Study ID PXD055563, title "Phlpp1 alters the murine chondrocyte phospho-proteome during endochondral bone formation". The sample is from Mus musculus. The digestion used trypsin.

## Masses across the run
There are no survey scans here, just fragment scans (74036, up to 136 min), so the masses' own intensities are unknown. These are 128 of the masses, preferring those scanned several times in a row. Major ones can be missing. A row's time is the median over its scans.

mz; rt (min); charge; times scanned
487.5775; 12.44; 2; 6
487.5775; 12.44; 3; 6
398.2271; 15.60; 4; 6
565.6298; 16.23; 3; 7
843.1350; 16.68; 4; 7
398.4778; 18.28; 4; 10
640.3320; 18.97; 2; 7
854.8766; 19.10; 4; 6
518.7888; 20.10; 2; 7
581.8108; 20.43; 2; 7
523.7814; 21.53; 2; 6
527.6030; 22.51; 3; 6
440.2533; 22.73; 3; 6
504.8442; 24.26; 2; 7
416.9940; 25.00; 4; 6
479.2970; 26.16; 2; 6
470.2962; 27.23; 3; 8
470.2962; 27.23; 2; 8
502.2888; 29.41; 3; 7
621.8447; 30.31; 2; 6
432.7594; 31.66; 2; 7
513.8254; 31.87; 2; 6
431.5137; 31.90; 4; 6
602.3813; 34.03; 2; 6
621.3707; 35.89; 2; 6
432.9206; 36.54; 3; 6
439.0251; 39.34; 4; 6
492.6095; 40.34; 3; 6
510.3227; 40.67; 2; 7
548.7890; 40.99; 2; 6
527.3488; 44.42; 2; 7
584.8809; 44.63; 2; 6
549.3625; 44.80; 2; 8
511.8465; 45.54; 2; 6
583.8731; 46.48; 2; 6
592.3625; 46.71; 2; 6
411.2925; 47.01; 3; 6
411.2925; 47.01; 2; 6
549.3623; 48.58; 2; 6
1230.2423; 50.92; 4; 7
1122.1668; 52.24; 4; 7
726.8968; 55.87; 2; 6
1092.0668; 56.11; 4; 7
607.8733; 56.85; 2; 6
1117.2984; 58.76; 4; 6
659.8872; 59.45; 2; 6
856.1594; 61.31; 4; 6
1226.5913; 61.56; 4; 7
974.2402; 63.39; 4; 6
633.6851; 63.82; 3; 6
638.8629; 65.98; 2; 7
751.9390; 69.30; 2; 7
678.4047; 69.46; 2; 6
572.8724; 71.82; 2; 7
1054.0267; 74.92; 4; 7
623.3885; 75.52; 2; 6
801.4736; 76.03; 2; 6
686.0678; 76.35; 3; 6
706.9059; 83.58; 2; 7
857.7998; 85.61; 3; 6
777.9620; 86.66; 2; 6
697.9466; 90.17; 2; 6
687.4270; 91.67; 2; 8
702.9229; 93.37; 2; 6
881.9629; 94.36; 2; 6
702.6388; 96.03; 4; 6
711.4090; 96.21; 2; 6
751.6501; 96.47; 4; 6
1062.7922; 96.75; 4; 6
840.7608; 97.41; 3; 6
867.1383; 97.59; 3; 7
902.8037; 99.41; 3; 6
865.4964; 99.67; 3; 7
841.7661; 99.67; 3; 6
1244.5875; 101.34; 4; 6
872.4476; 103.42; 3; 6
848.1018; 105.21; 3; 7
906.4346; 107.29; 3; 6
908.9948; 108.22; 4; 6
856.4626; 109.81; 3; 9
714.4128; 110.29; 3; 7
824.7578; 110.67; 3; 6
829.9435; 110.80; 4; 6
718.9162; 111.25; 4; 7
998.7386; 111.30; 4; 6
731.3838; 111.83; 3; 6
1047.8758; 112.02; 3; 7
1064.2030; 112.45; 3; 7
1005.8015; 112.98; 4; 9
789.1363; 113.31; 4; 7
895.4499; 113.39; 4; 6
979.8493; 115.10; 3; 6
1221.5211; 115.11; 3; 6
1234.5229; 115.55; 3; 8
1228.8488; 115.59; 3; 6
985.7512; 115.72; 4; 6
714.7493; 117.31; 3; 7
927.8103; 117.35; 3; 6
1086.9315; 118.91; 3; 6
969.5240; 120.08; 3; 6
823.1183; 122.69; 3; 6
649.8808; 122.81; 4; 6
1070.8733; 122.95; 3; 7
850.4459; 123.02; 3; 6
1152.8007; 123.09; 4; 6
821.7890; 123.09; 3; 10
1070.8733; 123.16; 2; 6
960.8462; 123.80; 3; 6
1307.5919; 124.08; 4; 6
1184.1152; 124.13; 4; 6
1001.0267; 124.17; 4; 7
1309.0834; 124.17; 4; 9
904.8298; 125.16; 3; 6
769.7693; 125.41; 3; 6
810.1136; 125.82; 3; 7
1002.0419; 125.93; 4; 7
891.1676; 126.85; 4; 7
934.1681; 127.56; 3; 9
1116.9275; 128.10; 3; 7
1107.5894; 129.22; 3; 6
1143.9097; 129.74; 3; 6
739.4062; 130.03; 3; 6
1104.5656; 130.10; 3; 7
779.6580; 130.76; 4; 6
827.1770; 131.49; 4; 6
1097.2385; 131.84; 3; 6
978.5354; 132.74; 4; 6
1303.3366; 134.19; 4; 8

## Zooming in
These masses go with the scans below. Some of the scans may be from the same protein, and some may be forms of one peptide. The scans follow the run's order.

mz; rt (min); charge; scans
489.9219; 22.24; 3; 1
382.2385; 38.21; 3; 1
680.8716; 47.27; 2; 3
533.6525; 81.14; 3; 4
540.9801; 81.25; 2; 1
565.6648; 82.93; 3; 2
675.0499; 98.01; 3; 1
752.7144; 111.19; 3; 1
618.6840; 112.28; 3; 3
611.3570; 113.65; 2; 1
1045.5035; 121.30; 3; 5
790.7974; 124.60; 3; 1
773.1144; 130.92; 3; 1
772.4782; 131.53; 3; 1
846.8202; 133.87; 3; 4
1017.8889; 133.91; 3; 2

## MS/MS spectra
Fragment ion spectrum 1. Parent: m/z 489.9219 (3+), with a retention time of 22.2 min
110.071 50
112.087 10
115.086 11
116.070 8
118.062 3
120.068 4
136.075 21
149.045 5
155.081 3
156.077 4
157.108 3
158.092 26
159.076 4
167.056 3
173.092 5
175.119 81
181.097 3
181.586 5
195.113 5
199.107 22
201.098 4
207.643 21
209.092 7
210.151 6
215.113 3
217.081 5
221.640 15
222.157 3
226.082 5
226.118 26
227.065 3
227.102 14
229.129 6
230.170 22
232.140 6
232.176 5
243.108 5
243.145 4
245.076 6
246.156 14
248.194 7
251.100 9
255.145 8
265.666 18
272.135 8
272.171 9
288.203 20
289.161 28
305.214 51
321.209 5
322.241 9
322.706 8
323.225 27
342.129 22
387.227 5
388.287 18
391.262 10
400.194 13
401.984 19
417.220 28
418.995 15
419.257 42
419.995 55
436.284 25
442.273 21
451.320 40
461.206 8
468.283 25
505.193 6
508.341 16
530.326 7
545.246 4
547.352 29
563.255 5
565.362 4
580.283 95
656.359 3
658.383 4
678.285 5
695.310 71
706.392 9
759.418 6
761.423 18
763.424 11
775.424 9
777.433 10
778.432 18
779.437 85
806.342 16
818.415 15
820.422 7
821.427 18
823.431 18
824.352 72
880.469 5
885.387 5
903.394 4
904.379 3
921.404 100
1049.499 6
Proposed peptide: NK(+304.21)PEDYQGGR
Match confidence: high, 99%
From: Protein disulfide-isomerase A6 (Pdia6, Q922R8)
Peaks accounted for: 112.087 = imm R-17, 136.075 = imm Y, 157.108 = y1-18, 158.092 = y1-17, 175.119 = y1, 215.113 = y2-17, 232.140 = y2, 243.108 = internal-QGG, 265.666 = b2-17^2+, 272.135 = y3-17, 289.161 = y3, 305.214 = cleaved tag, 322.706 = b3^2+, 342.129 = internal-PED, 387.227 = b4^2+, 400.194 = y4-17, 417.220 = y4, 461.206 = y8^2+, 505.193 = internal-PEDY, 530.326 = b2-17, 547.352 = b2, 563.255 = y5-17, 580.283 = y5, 678.285 = y6-17, 695.310 = y6, 806.342 = y7-18, 824.352 = y7, 903.394 = y8-18, 904.379 = y8-17, 921.404 = y8

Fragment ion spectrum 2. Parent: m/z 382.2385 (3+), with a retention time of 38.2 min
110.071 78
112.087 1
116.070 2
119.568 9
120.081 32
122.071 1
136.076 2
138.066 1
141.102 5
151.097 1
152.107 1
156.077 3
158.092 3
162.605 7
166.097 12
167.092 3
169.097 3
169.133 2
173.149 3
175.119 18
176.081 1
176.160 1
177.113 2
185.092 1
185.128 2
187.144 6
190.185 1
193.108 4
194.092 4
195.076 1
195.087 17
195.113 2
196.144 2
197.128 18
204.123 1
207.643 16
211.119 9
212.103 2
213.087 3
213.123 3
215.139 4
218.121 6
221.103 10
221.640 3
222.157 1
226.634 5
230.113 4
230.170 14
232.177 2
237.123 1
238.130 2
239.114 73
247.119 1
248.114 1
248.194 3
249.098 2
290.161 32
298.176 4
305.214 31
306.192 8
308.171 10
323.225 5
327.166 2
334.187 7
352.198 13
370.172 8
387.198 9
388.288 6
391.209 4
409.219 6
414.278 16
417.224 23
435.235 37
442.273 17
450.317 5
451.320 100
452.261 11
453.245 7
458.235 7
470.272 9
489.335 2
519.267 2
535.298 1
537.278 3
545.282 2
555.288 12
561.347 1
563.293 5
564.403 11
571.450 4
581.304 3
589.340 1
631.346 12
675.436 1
Proposed peptide: HTLTQIK(+304.21)
Match confidence: fairly high, 95%
From: T-complex protein 1 subunit zeta (Cct6a, P80317)
Peaks accounted for: 110.071 = imm H, 187.144 = internal-TL-28, 197.128 = internal-TL-18, 211.119 = a2, 212.103 = internal-TQ-18, 215.139 = internal-TL, 218.121 = b4-18^2+, 221.103 = b2-18, 230.113 = internal-TQ, 239.114 = b2, 305.214 = cleaved tag, 334.187 = b3-18, 352.198 = b3, 435.235 = b4-18, 451.320 = y1, 453.245 = b4, 563.293 = b5-18, 564.403 = y2, 581.304 = b5, 675.436 = y3-17

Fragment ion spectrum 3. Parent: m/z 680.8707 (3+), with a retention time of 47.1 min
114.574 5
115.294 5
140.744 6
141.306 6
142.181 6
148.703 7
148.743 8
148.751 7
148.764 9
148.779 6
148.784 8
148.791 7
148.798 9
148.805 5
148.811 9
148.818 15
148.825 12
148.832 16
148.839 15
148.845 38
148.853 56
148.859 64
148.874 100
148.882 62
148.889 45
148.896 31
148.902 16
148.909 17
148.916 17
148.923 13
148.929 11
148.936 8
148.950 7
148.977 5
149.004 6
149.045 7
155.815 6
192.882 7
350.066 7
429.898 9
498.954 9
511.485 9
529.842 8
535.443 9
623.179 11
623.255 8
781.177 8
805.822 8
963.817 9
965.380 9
Proposed peptide: unknown

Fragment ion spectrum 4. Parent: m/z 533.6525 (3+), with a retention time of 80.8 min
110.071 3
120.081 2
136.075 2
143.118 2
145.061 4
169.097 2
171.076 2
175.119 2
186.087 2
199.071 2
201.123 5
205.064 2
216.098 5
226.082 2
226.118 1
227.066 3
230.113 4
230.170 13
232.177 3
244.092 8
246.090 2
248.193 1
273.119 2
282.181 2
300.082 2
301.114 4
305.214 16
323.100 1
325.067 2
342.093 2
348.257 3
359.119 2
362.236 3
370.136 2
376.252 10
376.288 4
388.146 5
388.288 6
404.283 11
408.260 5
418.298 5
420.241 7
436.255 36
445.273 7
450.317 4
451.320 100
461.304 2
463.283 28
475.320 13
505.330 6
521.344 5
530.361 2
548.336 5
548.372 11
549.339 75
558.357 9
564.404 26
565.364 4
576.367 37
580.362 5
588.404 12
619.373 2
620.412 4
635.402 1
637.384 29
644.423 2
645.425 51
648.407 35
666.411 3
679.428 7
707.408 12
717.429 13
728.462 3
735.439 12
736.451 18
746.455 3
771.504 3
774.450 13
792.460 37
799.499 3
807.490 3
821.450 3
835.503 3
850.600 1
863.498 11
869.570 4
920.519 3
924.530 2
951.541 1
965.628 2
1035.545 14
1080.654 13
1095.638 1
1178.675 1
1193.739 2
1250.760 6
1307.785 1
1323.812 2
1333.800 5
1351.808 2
Proposed peptide: (+304.21)-MLVSGAGDIK(+304.21)
Match confidence: high, 99%
From: T-complex protein 1 subunit zeta (Cct6a, P80317) (or a close relative)
Peaks accounted for: 145.061 = internal-SG, 186.087 = internal-GAG, 216.098 = internal-SGA, 244.092 = internal-AGD, 273.119 = internal-SGAG, 301.114 = internal-GAGD, 305.214 = cleaved tag, 408.260 = a1, 436.255 = b1, 451.320 = y1, 521.344 = a2, 549.339 = b2, 564.404 = y2, 620.412 = a3, 648.407 = b3, 679.428 = y3, 717.429 = b4-18, 735.439 = b4, 736.451 = y4, 774.450 = b5-18, 792.460 = b5, 807.490 = y5, 835.503 = a6, 863.498 = b6, 920.519 = b7, 951.541 = y7, 1035.545 = b8

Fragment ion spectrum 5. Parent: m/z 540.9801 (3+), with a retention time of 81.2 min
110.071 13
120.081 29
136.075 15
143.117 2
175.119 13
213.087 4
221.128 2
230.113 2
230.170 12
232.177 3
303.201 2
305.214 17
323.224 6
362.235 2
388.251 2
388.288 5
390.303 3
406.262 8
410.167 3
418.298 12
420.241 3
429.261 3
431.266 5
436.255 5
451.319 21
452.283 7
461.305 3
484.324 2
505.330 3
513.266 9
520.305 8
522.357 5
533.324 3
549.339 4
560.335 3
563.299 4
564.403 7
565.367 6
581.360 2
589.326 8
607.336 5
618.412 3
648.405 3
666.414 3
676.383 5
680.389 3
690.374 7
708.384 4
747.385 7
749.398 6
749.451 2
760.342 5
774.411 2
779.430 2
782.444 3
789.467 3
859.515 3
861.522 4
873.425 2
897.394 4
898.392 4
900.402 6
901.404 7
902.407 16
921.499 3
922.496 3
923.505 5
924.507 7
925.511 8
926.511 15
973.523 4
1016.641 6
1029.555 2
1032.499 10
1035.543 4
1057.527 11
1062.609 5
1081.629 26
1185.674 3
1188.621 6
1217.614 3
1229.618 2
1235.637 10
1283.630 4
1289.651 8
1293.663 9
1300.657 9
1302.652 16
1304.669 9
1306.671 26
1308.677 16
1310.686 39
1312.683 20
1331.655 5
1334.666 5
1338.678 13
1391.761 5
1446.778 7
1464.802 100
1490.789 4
Proposed peptide: (+304.21)-MLVSGAGDIK(+304.21) + a sodium ion in place of a proton (+21.982 Da) (site open)
Match confidence: low, 40%
From: T-complex protein 1 subunit zeta (Cct6a, P80317) (or a close relative), if the peptide is right
Peaks accounted for: 305.214 = cleaved tag, 436.255 = b1, 451.319 = y1, 549.339 = b2, 564.403 = y2, 648.405 = b3, 973.523 = y7, 1057.527 = b8, 1185.674 = y9

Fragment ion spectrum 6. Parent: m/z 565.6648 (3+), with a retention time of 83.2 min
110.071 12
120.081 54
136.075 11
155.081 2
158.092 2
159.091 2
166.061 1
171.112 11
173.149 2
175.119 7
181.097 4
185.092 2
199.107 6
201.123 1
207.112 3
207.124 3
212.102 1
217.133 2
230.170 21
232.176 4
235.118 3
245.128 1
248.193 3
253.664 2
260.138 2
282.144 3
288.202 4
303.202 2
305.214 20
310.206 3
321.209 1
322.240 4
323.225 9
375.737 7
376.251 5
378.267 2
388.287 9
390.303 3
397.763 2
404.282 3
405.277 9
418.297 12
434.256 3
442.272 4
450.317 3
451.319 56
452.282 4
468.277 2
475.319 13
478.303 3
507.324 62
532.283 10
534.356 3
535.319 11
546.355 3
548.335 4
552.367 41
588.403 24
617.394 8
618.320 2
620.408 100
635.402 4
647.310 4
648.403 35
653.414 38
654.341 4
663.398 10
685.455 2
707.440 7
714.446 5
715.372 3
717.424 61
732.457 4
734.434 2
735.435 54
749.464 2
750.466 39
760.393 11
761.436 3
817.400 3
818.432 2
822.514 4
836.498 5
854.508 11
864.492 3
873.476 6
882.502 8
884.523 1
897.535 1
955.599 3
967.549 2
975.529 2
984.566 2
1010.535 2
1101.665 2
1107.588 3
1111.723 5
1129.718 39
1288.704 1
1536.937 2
Proposed peptide: (+304.21)-AVLPHILDTGAAGR
Match confidence: fairly high, 85%
From: Protein disulfide-isomerase A6 (Pdia6, Q922R8)
Peaks accounted for: 110.071 = imm H, 158.092 = y1-17, 175.119 = y1, 305.214 = cleaved tag, 376.251 = b1, 475.319 = b2, 532.283 = y6, 588.403 = b3, 647.310 = y7, 685.455 = b4, 760.393 = y8, 822.514 = b5, 873.476 = y9, 1010.535 = y10, 1107.588 = y11

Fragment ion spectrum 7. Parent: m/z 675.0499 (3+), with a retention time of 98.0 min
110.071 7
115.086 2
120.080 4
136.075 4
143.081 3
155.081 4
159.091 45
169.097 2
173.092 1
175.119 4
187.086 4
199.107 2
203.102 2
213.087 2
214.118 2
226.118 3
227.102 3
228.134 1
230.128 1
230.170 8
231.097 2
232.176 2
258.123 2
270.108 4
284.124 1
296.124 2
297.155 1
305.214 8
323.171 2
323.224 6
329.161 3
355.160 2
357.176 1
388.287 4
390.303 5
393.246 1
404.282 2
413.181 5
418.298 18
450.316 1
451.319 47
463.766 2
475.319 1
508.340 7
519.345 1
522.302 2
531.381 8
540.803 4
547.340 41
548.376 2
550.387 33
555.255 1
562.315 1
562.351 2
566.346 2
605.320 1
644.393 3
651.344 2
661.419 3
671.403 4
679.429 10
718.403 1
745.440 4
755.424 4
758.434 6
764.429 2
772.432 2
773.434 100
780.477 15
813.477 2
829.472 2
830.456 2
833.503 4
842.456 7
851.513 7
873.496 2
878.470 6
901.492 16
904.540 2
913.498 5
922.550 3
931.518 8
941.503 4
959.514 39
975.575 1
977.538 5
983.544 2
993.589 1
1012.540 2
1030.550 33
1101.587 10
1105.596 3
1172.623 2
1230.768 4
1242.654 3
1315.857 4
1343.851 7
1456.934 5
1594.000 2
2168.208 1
Proposed peptide: (+304.21)-LEPEWAAAATEVK(+304.21)
Match confidence: high, 99%
From: Protein disulfide-isomerase A6 (Pdia6, Q922R8)
Peaks accounted for: 115.086 = internal-AA-28, 143.081 = internal-AA, 155.081 = internal-AT-18, 159.091 = imm W, 173.092 = internal-AT, 199.107 = internal-EP-28, 203.102 = internal-TE-28, 213.087 = internal-TE-18, 214.118 = internal-AAA, 227.102 = internal-EP, 230.128 = internal-WA-28, 231.097 = internal-TE, 258.123 = internal-WA, 305.214 = cleaved tag, 329.161 = internal-WAA, 390.303 = a1, 413.181 = internal-PEW, 418.298 = b1, 451.319 = y1, 519.345 = a2, 547.340 = b2, 550.387 = y2, 555.255 = internal-PEWAA, 644.393 = b3, 661.419 = y3-18, 679.429 = y3, 745.440 = a4, 755.424 = b4-18, 773.434 = b4, 780.477 = y4, 833.503 = y5-18, 851.513 = y5, 904.540 = y6-18, 922.550 = y6, 931.518 = a5, 941.503 = b5-18, 959.514 = b5, 975.575 = y7-18, 993.589 = y7, 1012.540 = b6-18, 1030.550 = b6, 1101.587 = b7, 1172.623 = b8

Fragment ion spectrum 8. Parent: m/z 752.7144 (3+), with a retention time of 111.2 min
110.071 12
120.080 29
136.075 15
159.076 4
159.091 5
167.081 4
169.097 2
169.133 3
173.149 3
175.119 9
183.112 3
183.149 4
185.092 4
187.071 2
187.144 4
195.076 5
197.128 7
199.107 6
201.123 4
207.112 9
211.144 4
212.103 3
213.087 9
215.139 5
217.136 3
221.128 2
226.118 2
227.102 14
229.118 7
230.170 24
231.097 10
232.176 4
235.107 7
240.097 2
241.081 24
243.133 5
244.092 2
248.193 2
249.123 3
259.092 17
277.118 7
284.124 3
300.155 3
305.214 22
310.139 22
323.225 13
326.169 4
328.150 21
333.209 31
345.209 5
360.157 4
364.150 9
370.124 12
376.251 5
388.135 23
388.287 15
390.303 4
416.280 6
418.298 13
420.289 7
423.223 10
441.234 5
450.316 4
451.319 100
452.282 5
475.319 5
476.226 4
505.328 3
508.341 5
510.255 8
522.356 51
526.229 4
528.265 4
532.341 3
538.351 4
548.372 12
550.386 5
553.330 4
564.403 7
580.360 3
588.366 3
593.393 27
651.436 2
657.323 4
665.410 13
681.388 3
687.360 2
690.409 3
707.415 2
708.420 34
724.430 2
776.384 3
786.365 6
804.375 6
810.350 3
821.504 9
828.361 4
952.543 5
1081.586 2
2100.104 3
Proposed peptide: EEEIPETISFEMLDAAK(+304.21)
Match confidence: high, 99%
From: Protein FAM162A (Fam162a, Q9D6U8)
Peaks accounted for: 120.080 = imm F, 231.097 = a2, 241.081 = b2-18, 259.092 = b2, 300.155 = internal-LDA, 305.214 = cleaved tag, 310.139 = internal-PET-18, 328.150 = internal-PET, 360.157 = internal-MLD, 364.150 = internal-SFE, 370.124 = b3-18, 388.135 = b3, 441.234 = internal-IPET, 451.319 = y1, 505.328 = y2-17, 522.356 = y2, 528.265 = internal-PETIS, 593.393 = y3, 690.409 = y4-18, 708.420 = y4, 810.350 = b7-18, 821.504 = y5, 828.361 = b7, 952.543 = y6, 1081.586 = y7

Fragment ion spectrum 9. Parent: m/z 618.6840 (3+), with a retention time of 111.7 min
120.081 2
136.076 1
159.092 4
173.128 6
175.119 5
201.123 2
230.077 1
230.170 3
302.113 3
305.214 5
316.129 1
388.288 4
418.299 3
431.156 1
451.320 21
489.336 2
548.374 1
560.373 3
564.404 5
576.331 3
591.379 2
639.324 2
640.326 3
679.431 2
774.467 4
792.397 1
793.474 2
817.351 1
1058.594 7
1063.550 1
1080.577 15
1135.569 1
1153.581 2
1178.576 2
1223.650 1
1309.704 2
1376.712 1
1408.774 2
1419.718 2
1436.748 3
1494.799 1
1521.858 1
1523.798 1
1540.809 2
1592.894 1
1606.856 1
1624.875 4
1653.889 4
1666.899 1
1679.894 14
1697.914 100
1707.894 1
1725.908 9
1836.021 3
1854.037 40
Proposed peptide: (+304.21)-LAAVDATVNQVLASR with a sodium ion in place of a proton (+21.982 Da); the site is not settled
Match confidence: medium, 75%
From: Protein disulfide-isomerase A6 (Pdia6, Q922R8), if the peptide is right
Peaks accounted for: 175.119 = y1, 305.214 = cleaved tag, 418.299 = b1, 489.336 = b2, 560.373 = b3, 639.324 = y12-17^2+, 1058.594 = y10, 1178.576 = y11-17, 1309.704 = b10, 1408.774 = b11, 1419.718 = y14-17, 1436.748 = y14, 1521.858 = b12, 1592.894 = b13, 1854.037 = precursor

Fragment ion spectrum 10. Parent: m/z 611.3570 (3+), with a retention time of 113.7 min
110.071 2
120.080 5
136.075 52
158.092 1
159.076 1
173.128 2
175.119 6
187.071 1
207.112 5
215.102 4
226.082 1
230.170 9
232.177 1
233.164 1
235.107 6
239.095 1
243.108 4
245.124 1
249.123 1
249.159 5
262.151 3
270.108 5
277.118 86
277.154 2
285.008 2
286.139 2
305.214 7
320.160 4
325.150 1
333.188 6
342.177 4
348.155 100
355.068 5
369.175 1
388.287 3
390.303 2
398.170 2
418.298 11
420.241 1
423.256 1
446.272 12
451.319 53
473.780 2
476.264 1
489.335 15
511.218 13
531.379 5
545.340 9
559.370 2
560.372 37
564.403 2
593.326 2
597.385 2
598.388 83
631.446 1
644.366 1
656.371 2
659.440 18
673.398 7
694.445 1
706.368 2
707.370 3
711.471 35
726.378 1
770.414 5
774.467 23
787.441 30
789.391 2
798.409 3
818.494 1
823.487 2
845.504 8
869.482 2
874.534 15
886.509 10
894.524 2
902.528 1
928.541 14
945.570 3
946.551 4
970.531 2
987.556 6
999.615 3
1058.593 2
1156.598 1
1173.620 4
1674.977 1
Proposed peptide: (+304.21)-LAAVDATVNQVLASR
Match confidence: high, 99%
From: Protein disulfide-isomerase A6 (Pdia6, Q922R8)
Peaks accounted for: 158.092 = y1-17, 175.119 = y1, 245.124 = y2-17, 262.151 = y2, 286.139 = internal-AVD, 305.214 = cleaved tag, 333.188 = y3, 342.177 = internal-VNQ, 390.303 = a1, 418.298 = b1, 446.272 = y4, 489.335 = b2, 545.340 = y5, 560.372 = b3, 631.446 = a4, 656.371 = y6-17, 659.440 = b4, 673.398 = y6, 770.414 = y7-17, 774.467 = b5, 787.441 = y7, 845.504 = b6, 869.482 = y8-17, 886.509 = y8, 928.541 = b7-18, 946.551 = b7, 970.531 = y9-17, 987.556 = y9, 1058.593 = y10, 1156.598 = y11-17, 1173.620 = y11

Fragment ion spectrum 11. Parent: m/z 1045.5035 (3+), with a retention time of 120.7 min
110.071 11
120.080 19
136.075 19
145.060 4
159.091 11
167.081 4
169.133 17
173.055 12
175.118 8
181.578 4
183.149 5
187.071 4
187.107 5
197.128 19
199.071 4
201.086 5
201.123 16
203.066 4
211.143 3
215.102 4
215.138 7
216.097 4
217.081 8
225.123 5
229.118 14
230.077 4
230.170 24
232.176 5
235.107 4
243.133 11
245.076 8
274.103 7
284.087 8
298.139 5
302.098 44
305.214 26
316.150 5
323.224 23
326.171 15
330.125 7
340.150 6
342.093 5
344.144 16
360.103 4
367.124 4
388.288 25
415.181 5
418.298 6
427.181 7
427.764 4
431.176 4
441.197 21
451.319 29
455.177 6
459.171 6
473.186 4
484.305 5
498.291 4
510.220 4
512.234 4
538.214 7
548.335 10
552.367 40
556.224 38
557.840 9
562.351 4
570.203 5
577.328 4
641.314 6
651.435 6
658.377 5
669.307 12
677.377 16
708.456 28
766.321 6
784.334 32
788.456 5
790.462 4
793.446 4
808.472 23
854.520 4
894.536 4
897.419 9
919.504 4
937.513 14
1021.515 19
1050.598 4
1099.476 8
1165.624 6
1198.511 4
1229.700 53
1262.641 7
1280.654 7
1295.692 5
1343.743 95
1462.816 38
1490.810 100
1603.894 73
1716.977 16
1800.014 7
Proposed peptide: DGELPVEDDIDLSDVELDDLEK(+304.21)DEL
Match confidence: fairly high, 90%
From: Protein disulfide-isomerase A6 (Pdia6, Q922R8)
Peaks accounted for: 145.060 = a2, 173.055 = b2, 243.133 = y2-18, 274.103 = a3, 284.087 = b3-18, 302.098 = b3, 305.214 = cleaved tag, 415.181 = b4, 512.234 = b5, 790.462 = y4-18, 808.472 = y4, 919.504 = y5-18, 937.513 = y5, 1050.598 = y6, 1165.624 = y7, 1198.511 = b11, 1262.641 = y8-18, 1280.654 = y8

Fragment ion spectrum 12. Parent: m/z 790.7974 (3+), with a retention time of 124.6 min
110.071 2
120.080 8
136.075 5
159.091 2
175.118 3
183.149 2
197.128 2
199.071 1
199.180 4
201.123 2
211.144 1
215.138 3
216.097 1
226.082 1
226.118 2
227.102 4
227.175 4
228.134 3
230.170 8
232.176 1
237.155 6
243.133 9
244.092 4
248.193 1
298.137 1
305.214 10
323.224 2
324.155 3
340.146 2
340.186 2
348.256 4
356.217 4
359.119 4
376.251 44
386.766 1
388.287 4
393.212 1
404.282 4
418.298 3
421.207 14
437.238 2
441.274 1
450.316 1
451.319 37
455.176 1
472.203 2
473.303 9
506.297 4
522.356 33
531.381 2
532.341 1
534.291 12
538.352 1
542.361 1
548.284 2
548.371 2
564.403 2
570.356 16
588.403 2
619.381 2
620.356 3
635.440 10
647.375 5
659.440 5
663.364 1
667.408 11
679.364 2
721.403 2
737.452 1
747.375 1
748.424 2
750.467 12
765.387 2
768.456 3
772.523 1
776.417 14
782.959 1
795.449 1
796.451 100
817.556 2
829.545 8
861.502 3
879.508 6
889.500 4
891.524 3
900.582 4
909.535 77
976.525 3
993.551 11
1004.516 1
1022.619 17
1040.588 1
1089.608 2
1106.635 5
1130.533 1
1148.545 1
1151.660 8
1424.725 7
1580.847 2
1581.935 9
Proposed peptide: (+304.21)-APPPELLEIINEDIAK(+304.21)
Match confidence: high, 99%
From: Protein disulfide-isomerase A6 (Pdia6, Q922R8)
Peaks accounted for: 199.180 = internal-LL-28, 215.138 = internal-EL-28, 216.097 = internal-NE-28, 226.082 = internal-NE-18, 227.102 = internal-PE, 227.175 = internal-LL, 228.134 = internal-IN, 243.133 = internal-EL, 244.092 = internal-NE, 305.214 = cleaved tag, 324.155 = internal-PPE, 340.186 = internal-PEL, 348.256 = a1, 356.217 = internal-ELL, 359.119 = internal-NED, 376.251 = b1, 421.207 = internal-PPPE, 437.238 = internal-PPEL, 451.319 = y1, 472.203 = internal-INED, 473.303 = b2, 522.356 = y2, 534.291 = internal-PPPEL, 542.361 = a3, 570.356 = b3, 635.440 = y3, 647.375 = internal-PPPELL, 667.408 = b4, 679.364 = internal-PPELLE, 750.467 = y4, 768.456 = a5, 796.451 = b5, 861.502 = y5-18, 879.508 = y5, 891.524 = b6-18, 909.535 = b6, 976.525 = y6-17, 993.551 = y6, 1022.619 = b7, 1089.608 = y7-17, 1106.635 = y7, 1151.660 = b8

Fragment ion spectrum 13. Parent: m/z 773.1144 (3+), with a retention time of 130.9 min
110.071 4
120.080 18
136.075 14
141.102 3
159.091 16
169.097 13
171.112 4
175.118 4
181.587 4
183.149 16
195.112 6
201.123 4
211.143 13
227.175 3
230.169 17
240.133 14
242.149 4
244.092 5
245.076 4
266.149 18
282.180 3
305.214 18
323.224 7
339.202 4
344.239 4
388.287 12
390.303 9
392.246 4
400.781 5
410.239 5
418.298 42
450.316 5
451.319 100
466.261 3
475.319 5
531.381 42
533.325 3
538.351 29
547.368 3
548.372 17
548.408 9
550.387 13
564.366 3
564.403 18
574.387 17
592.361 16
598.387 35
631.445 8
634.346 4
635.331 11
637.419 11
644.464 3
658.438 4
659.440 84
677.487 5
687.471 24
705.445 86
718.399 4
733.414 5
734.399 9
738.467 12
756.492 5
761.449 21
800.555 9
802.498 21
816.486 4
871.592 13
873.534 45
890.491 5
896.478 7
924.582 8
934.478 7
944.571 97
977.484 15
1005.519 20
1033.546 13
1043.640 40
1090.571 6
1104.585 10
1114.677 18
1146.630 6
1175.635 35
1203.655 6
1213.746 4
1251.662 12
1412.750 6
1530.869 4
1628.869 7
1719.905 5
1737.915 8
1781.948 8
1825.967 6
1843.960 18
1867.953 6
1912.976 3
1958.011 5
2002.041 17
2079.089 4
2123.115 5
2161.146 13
Proposed peptide: (+304.21)-SSLLPAAVAVVDEYFK(+304.21)
Match confidence: high, 99%
From: Zinc finger BED domain-containing protein 6 (Zbed6, D2EAC2)
Peaks accounted for: 120.080 = imm F, 136.075 = imm Y, 240.133 = internal-PAA, 242.149 = internal-AAV, 282.180 = internal-LPA, 305.214 = cleaved tag, 339.202 = internal-PAAV, 392.246 = b1, 410.239 = internal-PAAVA, 451.319 = y1, 564.366 = a3, 592.361 = b3, 598.387 = y2, 705.445 = b4, 761.449 = y3, 802.498 = b5, 873.534 = b6, 890.491 = y4, 944.571 = b7, 1005.519 = y5, 1043.640 = b8, 1104.585 = y6, 1114.677 = b9, 1203.655 = y7, 1213.746 = b10

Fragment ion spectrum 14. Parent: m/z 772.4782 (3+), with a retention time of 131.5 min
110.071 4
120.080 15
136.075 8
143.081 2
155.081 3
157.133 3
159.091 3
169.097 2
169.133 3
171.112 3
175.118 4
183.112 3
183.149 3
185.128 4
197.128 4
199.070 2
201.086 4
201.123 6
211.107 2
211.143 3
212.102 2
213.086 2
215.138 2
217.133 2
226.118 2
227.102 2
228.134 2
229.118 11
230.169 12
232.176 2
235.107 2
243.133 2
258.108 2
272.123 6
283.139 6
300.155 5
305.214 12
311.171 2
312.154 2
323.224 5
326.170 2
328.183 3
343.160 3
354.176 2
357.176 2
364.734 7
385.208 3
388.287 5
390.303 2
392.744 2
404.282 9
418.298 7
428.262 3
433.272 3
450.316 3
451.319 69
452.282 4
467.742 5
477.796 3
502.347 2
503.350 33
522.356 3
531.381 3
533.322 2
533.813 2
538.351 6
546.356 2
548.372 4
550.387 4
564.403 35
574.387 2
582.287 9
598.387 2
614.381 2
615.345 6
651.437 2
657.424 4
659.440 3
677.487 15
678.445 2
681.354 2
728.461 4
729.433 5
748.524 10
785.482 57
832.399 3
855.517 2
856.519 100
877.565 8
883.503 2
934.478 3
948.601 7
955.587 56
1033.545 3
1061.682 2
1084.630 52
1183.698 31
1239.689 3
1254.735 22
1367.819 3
Proposed peptide: (+304.21)-VVPGAGAVEVALAEALIK(+304.21)
Match confidence: high, 99%
From: T-complex protein 1 subunit zeta (Cct6a, P80317)
Peaks accounted for: 155.081 = internal-PG, 157.133 = internal-AL-28, 169.133 = internal-VP-28, 171.112 = internal-AV, 185.128 = internal-AL, 197.128 = internal-VP, 201.086 = internal-AE, 201.123 = internal-VE-28, 211.107 = internal-VE-18, 226.118 = internal-PGA, 228.134 = internal-GAV, 229.118 = internal-VE, 272.123 = internal-AEA, 283.139 = internal-PGAG, 300.155 = internal-AVE, 305.214 = cleaved tag, 354.176 = internal-PGAGA, 357.176 = internal-GAVE, 385.208 = internal-ALAE, 404.282 = b1, 451.319 = y1, 503.350 = b2, 564.403 = y2, 657.424 = b4, 677.487 = y3, 728.461 = b5, 748.524 = y4, 785.482 = b6, 856.519 = b7, 877.565 = y5, 948.601 = y6, 955.587 = b8, 1061.682 = y7, 1084.630 = b9, 1183.698 = b10, 1254.735 = b11, 1367.819 = b12

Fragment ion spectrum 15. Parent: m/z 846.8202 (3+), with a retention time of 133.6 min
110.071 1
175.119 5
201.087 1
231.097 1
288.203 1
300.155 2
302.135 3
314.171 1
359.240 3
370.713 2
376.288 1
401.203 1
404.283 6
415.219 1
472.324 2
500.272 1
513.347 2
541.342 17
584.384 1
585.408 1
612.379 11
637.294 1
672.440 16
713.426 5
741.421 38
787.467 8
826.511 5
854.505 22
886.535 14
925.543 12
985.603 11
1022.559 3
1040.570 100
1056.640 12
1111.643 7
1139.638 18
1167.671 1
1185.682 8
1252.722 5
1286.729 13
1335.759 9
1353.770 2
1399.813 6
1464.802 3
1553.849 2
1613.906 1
Proposed peptide: (+304.21)-VHAELADVLTEAVVDSILAIR
Match confidence: high, 99%
From: T-complex protein 1 subunit zeta (Cct6a, P80317)
Peaks accounted for: 110.071 = imm H, 175.119 = y1, 201.087 = internal-AE, 231.097 = internal-TE, 288.203 = y2, 300.155 = internal-LAD, 302.135 = internal-TEA, 314.171 = internal-AEL, 359.240 = y3, 376.288 = a1, 401.203 = internal-TEAV, 404.283 = b1, 415.219 = internal-LTEA, 472.324 = y4, 513.347 = a2, 541.342 = b2, 584.384 = a3, 585.408 = y5, 612.379 = b3, 672.440 = y6, 713.426 = a4, 741.421 = b4, 787.467 = y7, 826.511 = a5, 854.505 = b5, 886.535 = y8, 925.543 = b6, 985.603 = y9, 1022.559 = b7-18, 1040.570 = b7, 1056.640 = y10, 1111.643 = a8, 1139.638 = b8, 1167.671 = y11-18, 1185.682 = y11, 1252.722 = b9, 1286.729 = y12, 1335.759 = b10-18, 1353.770 = b10, 1399.813 = y13, 1464.802 = b11-18, 1553.849 = b12, 1613.906 = y15

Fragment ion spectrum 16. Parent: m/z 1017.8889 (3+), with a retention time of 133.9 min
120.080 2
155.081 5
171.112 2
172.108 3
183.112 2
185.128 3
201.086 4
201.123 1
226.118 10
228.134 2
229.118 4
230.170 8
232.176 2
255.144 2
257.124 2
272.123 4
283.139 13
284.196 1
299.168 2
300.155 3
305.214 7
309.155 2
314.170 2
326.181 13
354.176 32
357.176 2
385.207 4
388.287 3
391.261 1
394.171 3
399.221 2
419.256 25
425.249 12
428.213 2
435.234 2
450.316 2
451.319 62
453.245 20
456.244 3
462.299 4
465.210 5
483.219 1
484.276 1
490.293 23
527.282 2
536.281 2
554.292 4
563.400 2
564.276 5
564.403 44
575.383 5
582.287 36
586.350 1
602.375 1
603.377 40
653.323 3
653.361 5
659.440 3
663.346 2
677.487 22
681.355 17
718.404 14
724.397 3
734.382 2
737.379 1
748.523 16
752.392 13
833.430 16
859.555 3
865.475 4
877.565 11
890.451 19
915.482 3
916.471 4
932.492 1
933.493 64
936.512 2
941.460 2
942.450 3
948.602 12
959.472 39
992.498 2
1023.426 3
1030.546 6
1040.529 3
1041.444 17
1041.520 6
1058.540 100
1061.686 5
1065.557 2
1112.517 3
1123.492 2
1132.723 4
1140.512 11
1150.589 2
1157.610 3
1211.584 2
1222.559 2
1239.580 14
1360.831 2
Against scan 14, this peptide measures about 736.23 Da heavier. The peaks in common include that scan's y1, y2, y3, y4, y5, y6 and y7. Moved by the same mass: that scan's b1 to 1140.512 (b8 here), b2 to 1239.580 (b9 here).
Proposed peptide: (+304.21)-NAIDDGC(+47.98)VVPGAGAVEVALAEALIK(+304.21)
Match confidence: fairly high, 90%
From: T-complex protein 1 subunit zeta (Cct6a, P80317)
Peaks accounted for: 155.081 = internal-PG, 171.112 = internal-AV, 185.128 = internal-AI, 201.086 = internal-AE, 201.123 = internal-ID-28, 226.118 = internal-PGA, 228.134 = internal-GAV, 229.118 = internal-ID, 257.124 = internal-GAGA, 272.123 = internal-AEA, 283.139 = internal-PGAG, 284.196 = internal-VAL, 299.168 = internal-AGAV, 300.155 = internal-AID, 305.214 = cleaved tag, 314.170 = internal-LAE, 354.176 = internal-PGAGA, 357.176 = internal-GAVE, 385.207 = internal-ALAE, 391.261 = a1, 399.221 = internal-AVEV, 419.256 = b1, 451.319 = y1, 453.245 = internal-PGAGAV, 462.299 = a2, 490.293 = b2, 564.403 = y2, 575.383 = a3, 586.350 = b3-17, 603.377 = b3, 677.487 = y3, 718.404 = b4, 748.523 = y4, 833.430 = b5, 859.555 = y5-18, 877.565 = y5, 890.451 = b6, 948.602 = y6, 1023.426 = b7-18, 1041.444 = b7, 1061.686 = y7, 1112.517 = a8, 1123.492 = b8-17, 1132.723 = y8, 1140.512 = b8, 1211.584 = a9, 1222.559 = b9-17, 1239.580 = b9, 1360.831 = y10

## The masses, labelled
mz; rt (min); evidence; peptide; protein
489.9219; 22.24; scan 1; NK(+304.21)PEDYQGGR; Pdia6
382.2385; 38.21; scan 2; HTLTQIK(+304.21); Cct6a
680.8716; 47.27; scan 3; no label; -
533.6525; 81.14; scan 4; (+304.21)-MLVSGAGDIK(+304.21); Cct6a (or a close relative)
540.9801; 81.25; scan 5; (+304.21)-MLVSGAGDIK(+304.21) + a sodium ion in place of a proton (+21.982 Da) (site open) (only a guess); Cct6a (or a close relative), if the peptide is right
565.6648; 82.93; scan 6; (+304.21)-AVLPHILDTGAAGR; Pdia6
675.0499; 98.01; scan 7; (+304.21)-LEPEWAAAATEVK(+304.21); Pdia6
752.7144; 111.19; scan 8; EEEIPETISFEMLDAAK(+304.21); Fam162a
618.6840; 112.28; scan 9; (+304.21)-LAAVDATVNQVLASR with a sodium ion in place of a proton (+21.982 Da); the site is not settled (uncertain); Pdia6, if the peptide is right
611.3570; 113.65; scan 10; (+304.21)-LAAVDATVNQVLASR; Pdia6
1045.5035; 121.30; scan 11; DGELPVEDDIDLSDVELDDLEK(+304.21)DEL; Pdia6
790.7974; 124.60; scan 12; (+304.21)-APPPELLEIINEDIAK(+304.21); Pdia6
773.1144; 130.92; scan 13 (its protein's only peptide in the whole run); (+304.21)-SSLLPAAVAVVDEYFK(+304.21); Zbed6 (rests on one peptide)
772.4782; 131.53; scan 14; (+304.21)-VVPGAGAVEVALAEALIK(+304.21); Cct6a
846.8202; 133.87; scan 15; (+304.21)-VHAELADVLTEAVVDSILAIR; Cct6a
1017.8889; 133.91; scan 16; (+304.21)-NAIDDGC(+47.98)VVPGAGAVEVALAEALIK(+304.21); Cct6a

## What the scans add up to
- Scans 1, 6, 7, 10, 11 and 12: 6 peptides of Protein disulfide-isomerase A6 (Pdia6, Q922R8). These scans cover residues 109-118, 196-208, 217-231, 273-288, 300-313 and 416-440 of its 440 residues. Scan 9 may belong here too.
- Scans 2, 4, 14, 15 and 16: 5 peptides of T-complex protein 1 subunit zeta (Cct6a, P80317). These scans cover residues 46-55, 160-180, 382-388 and 400-424 of its 531 residues. 1 of the peptides could also come from a close relative. Scan 5 may belong here too.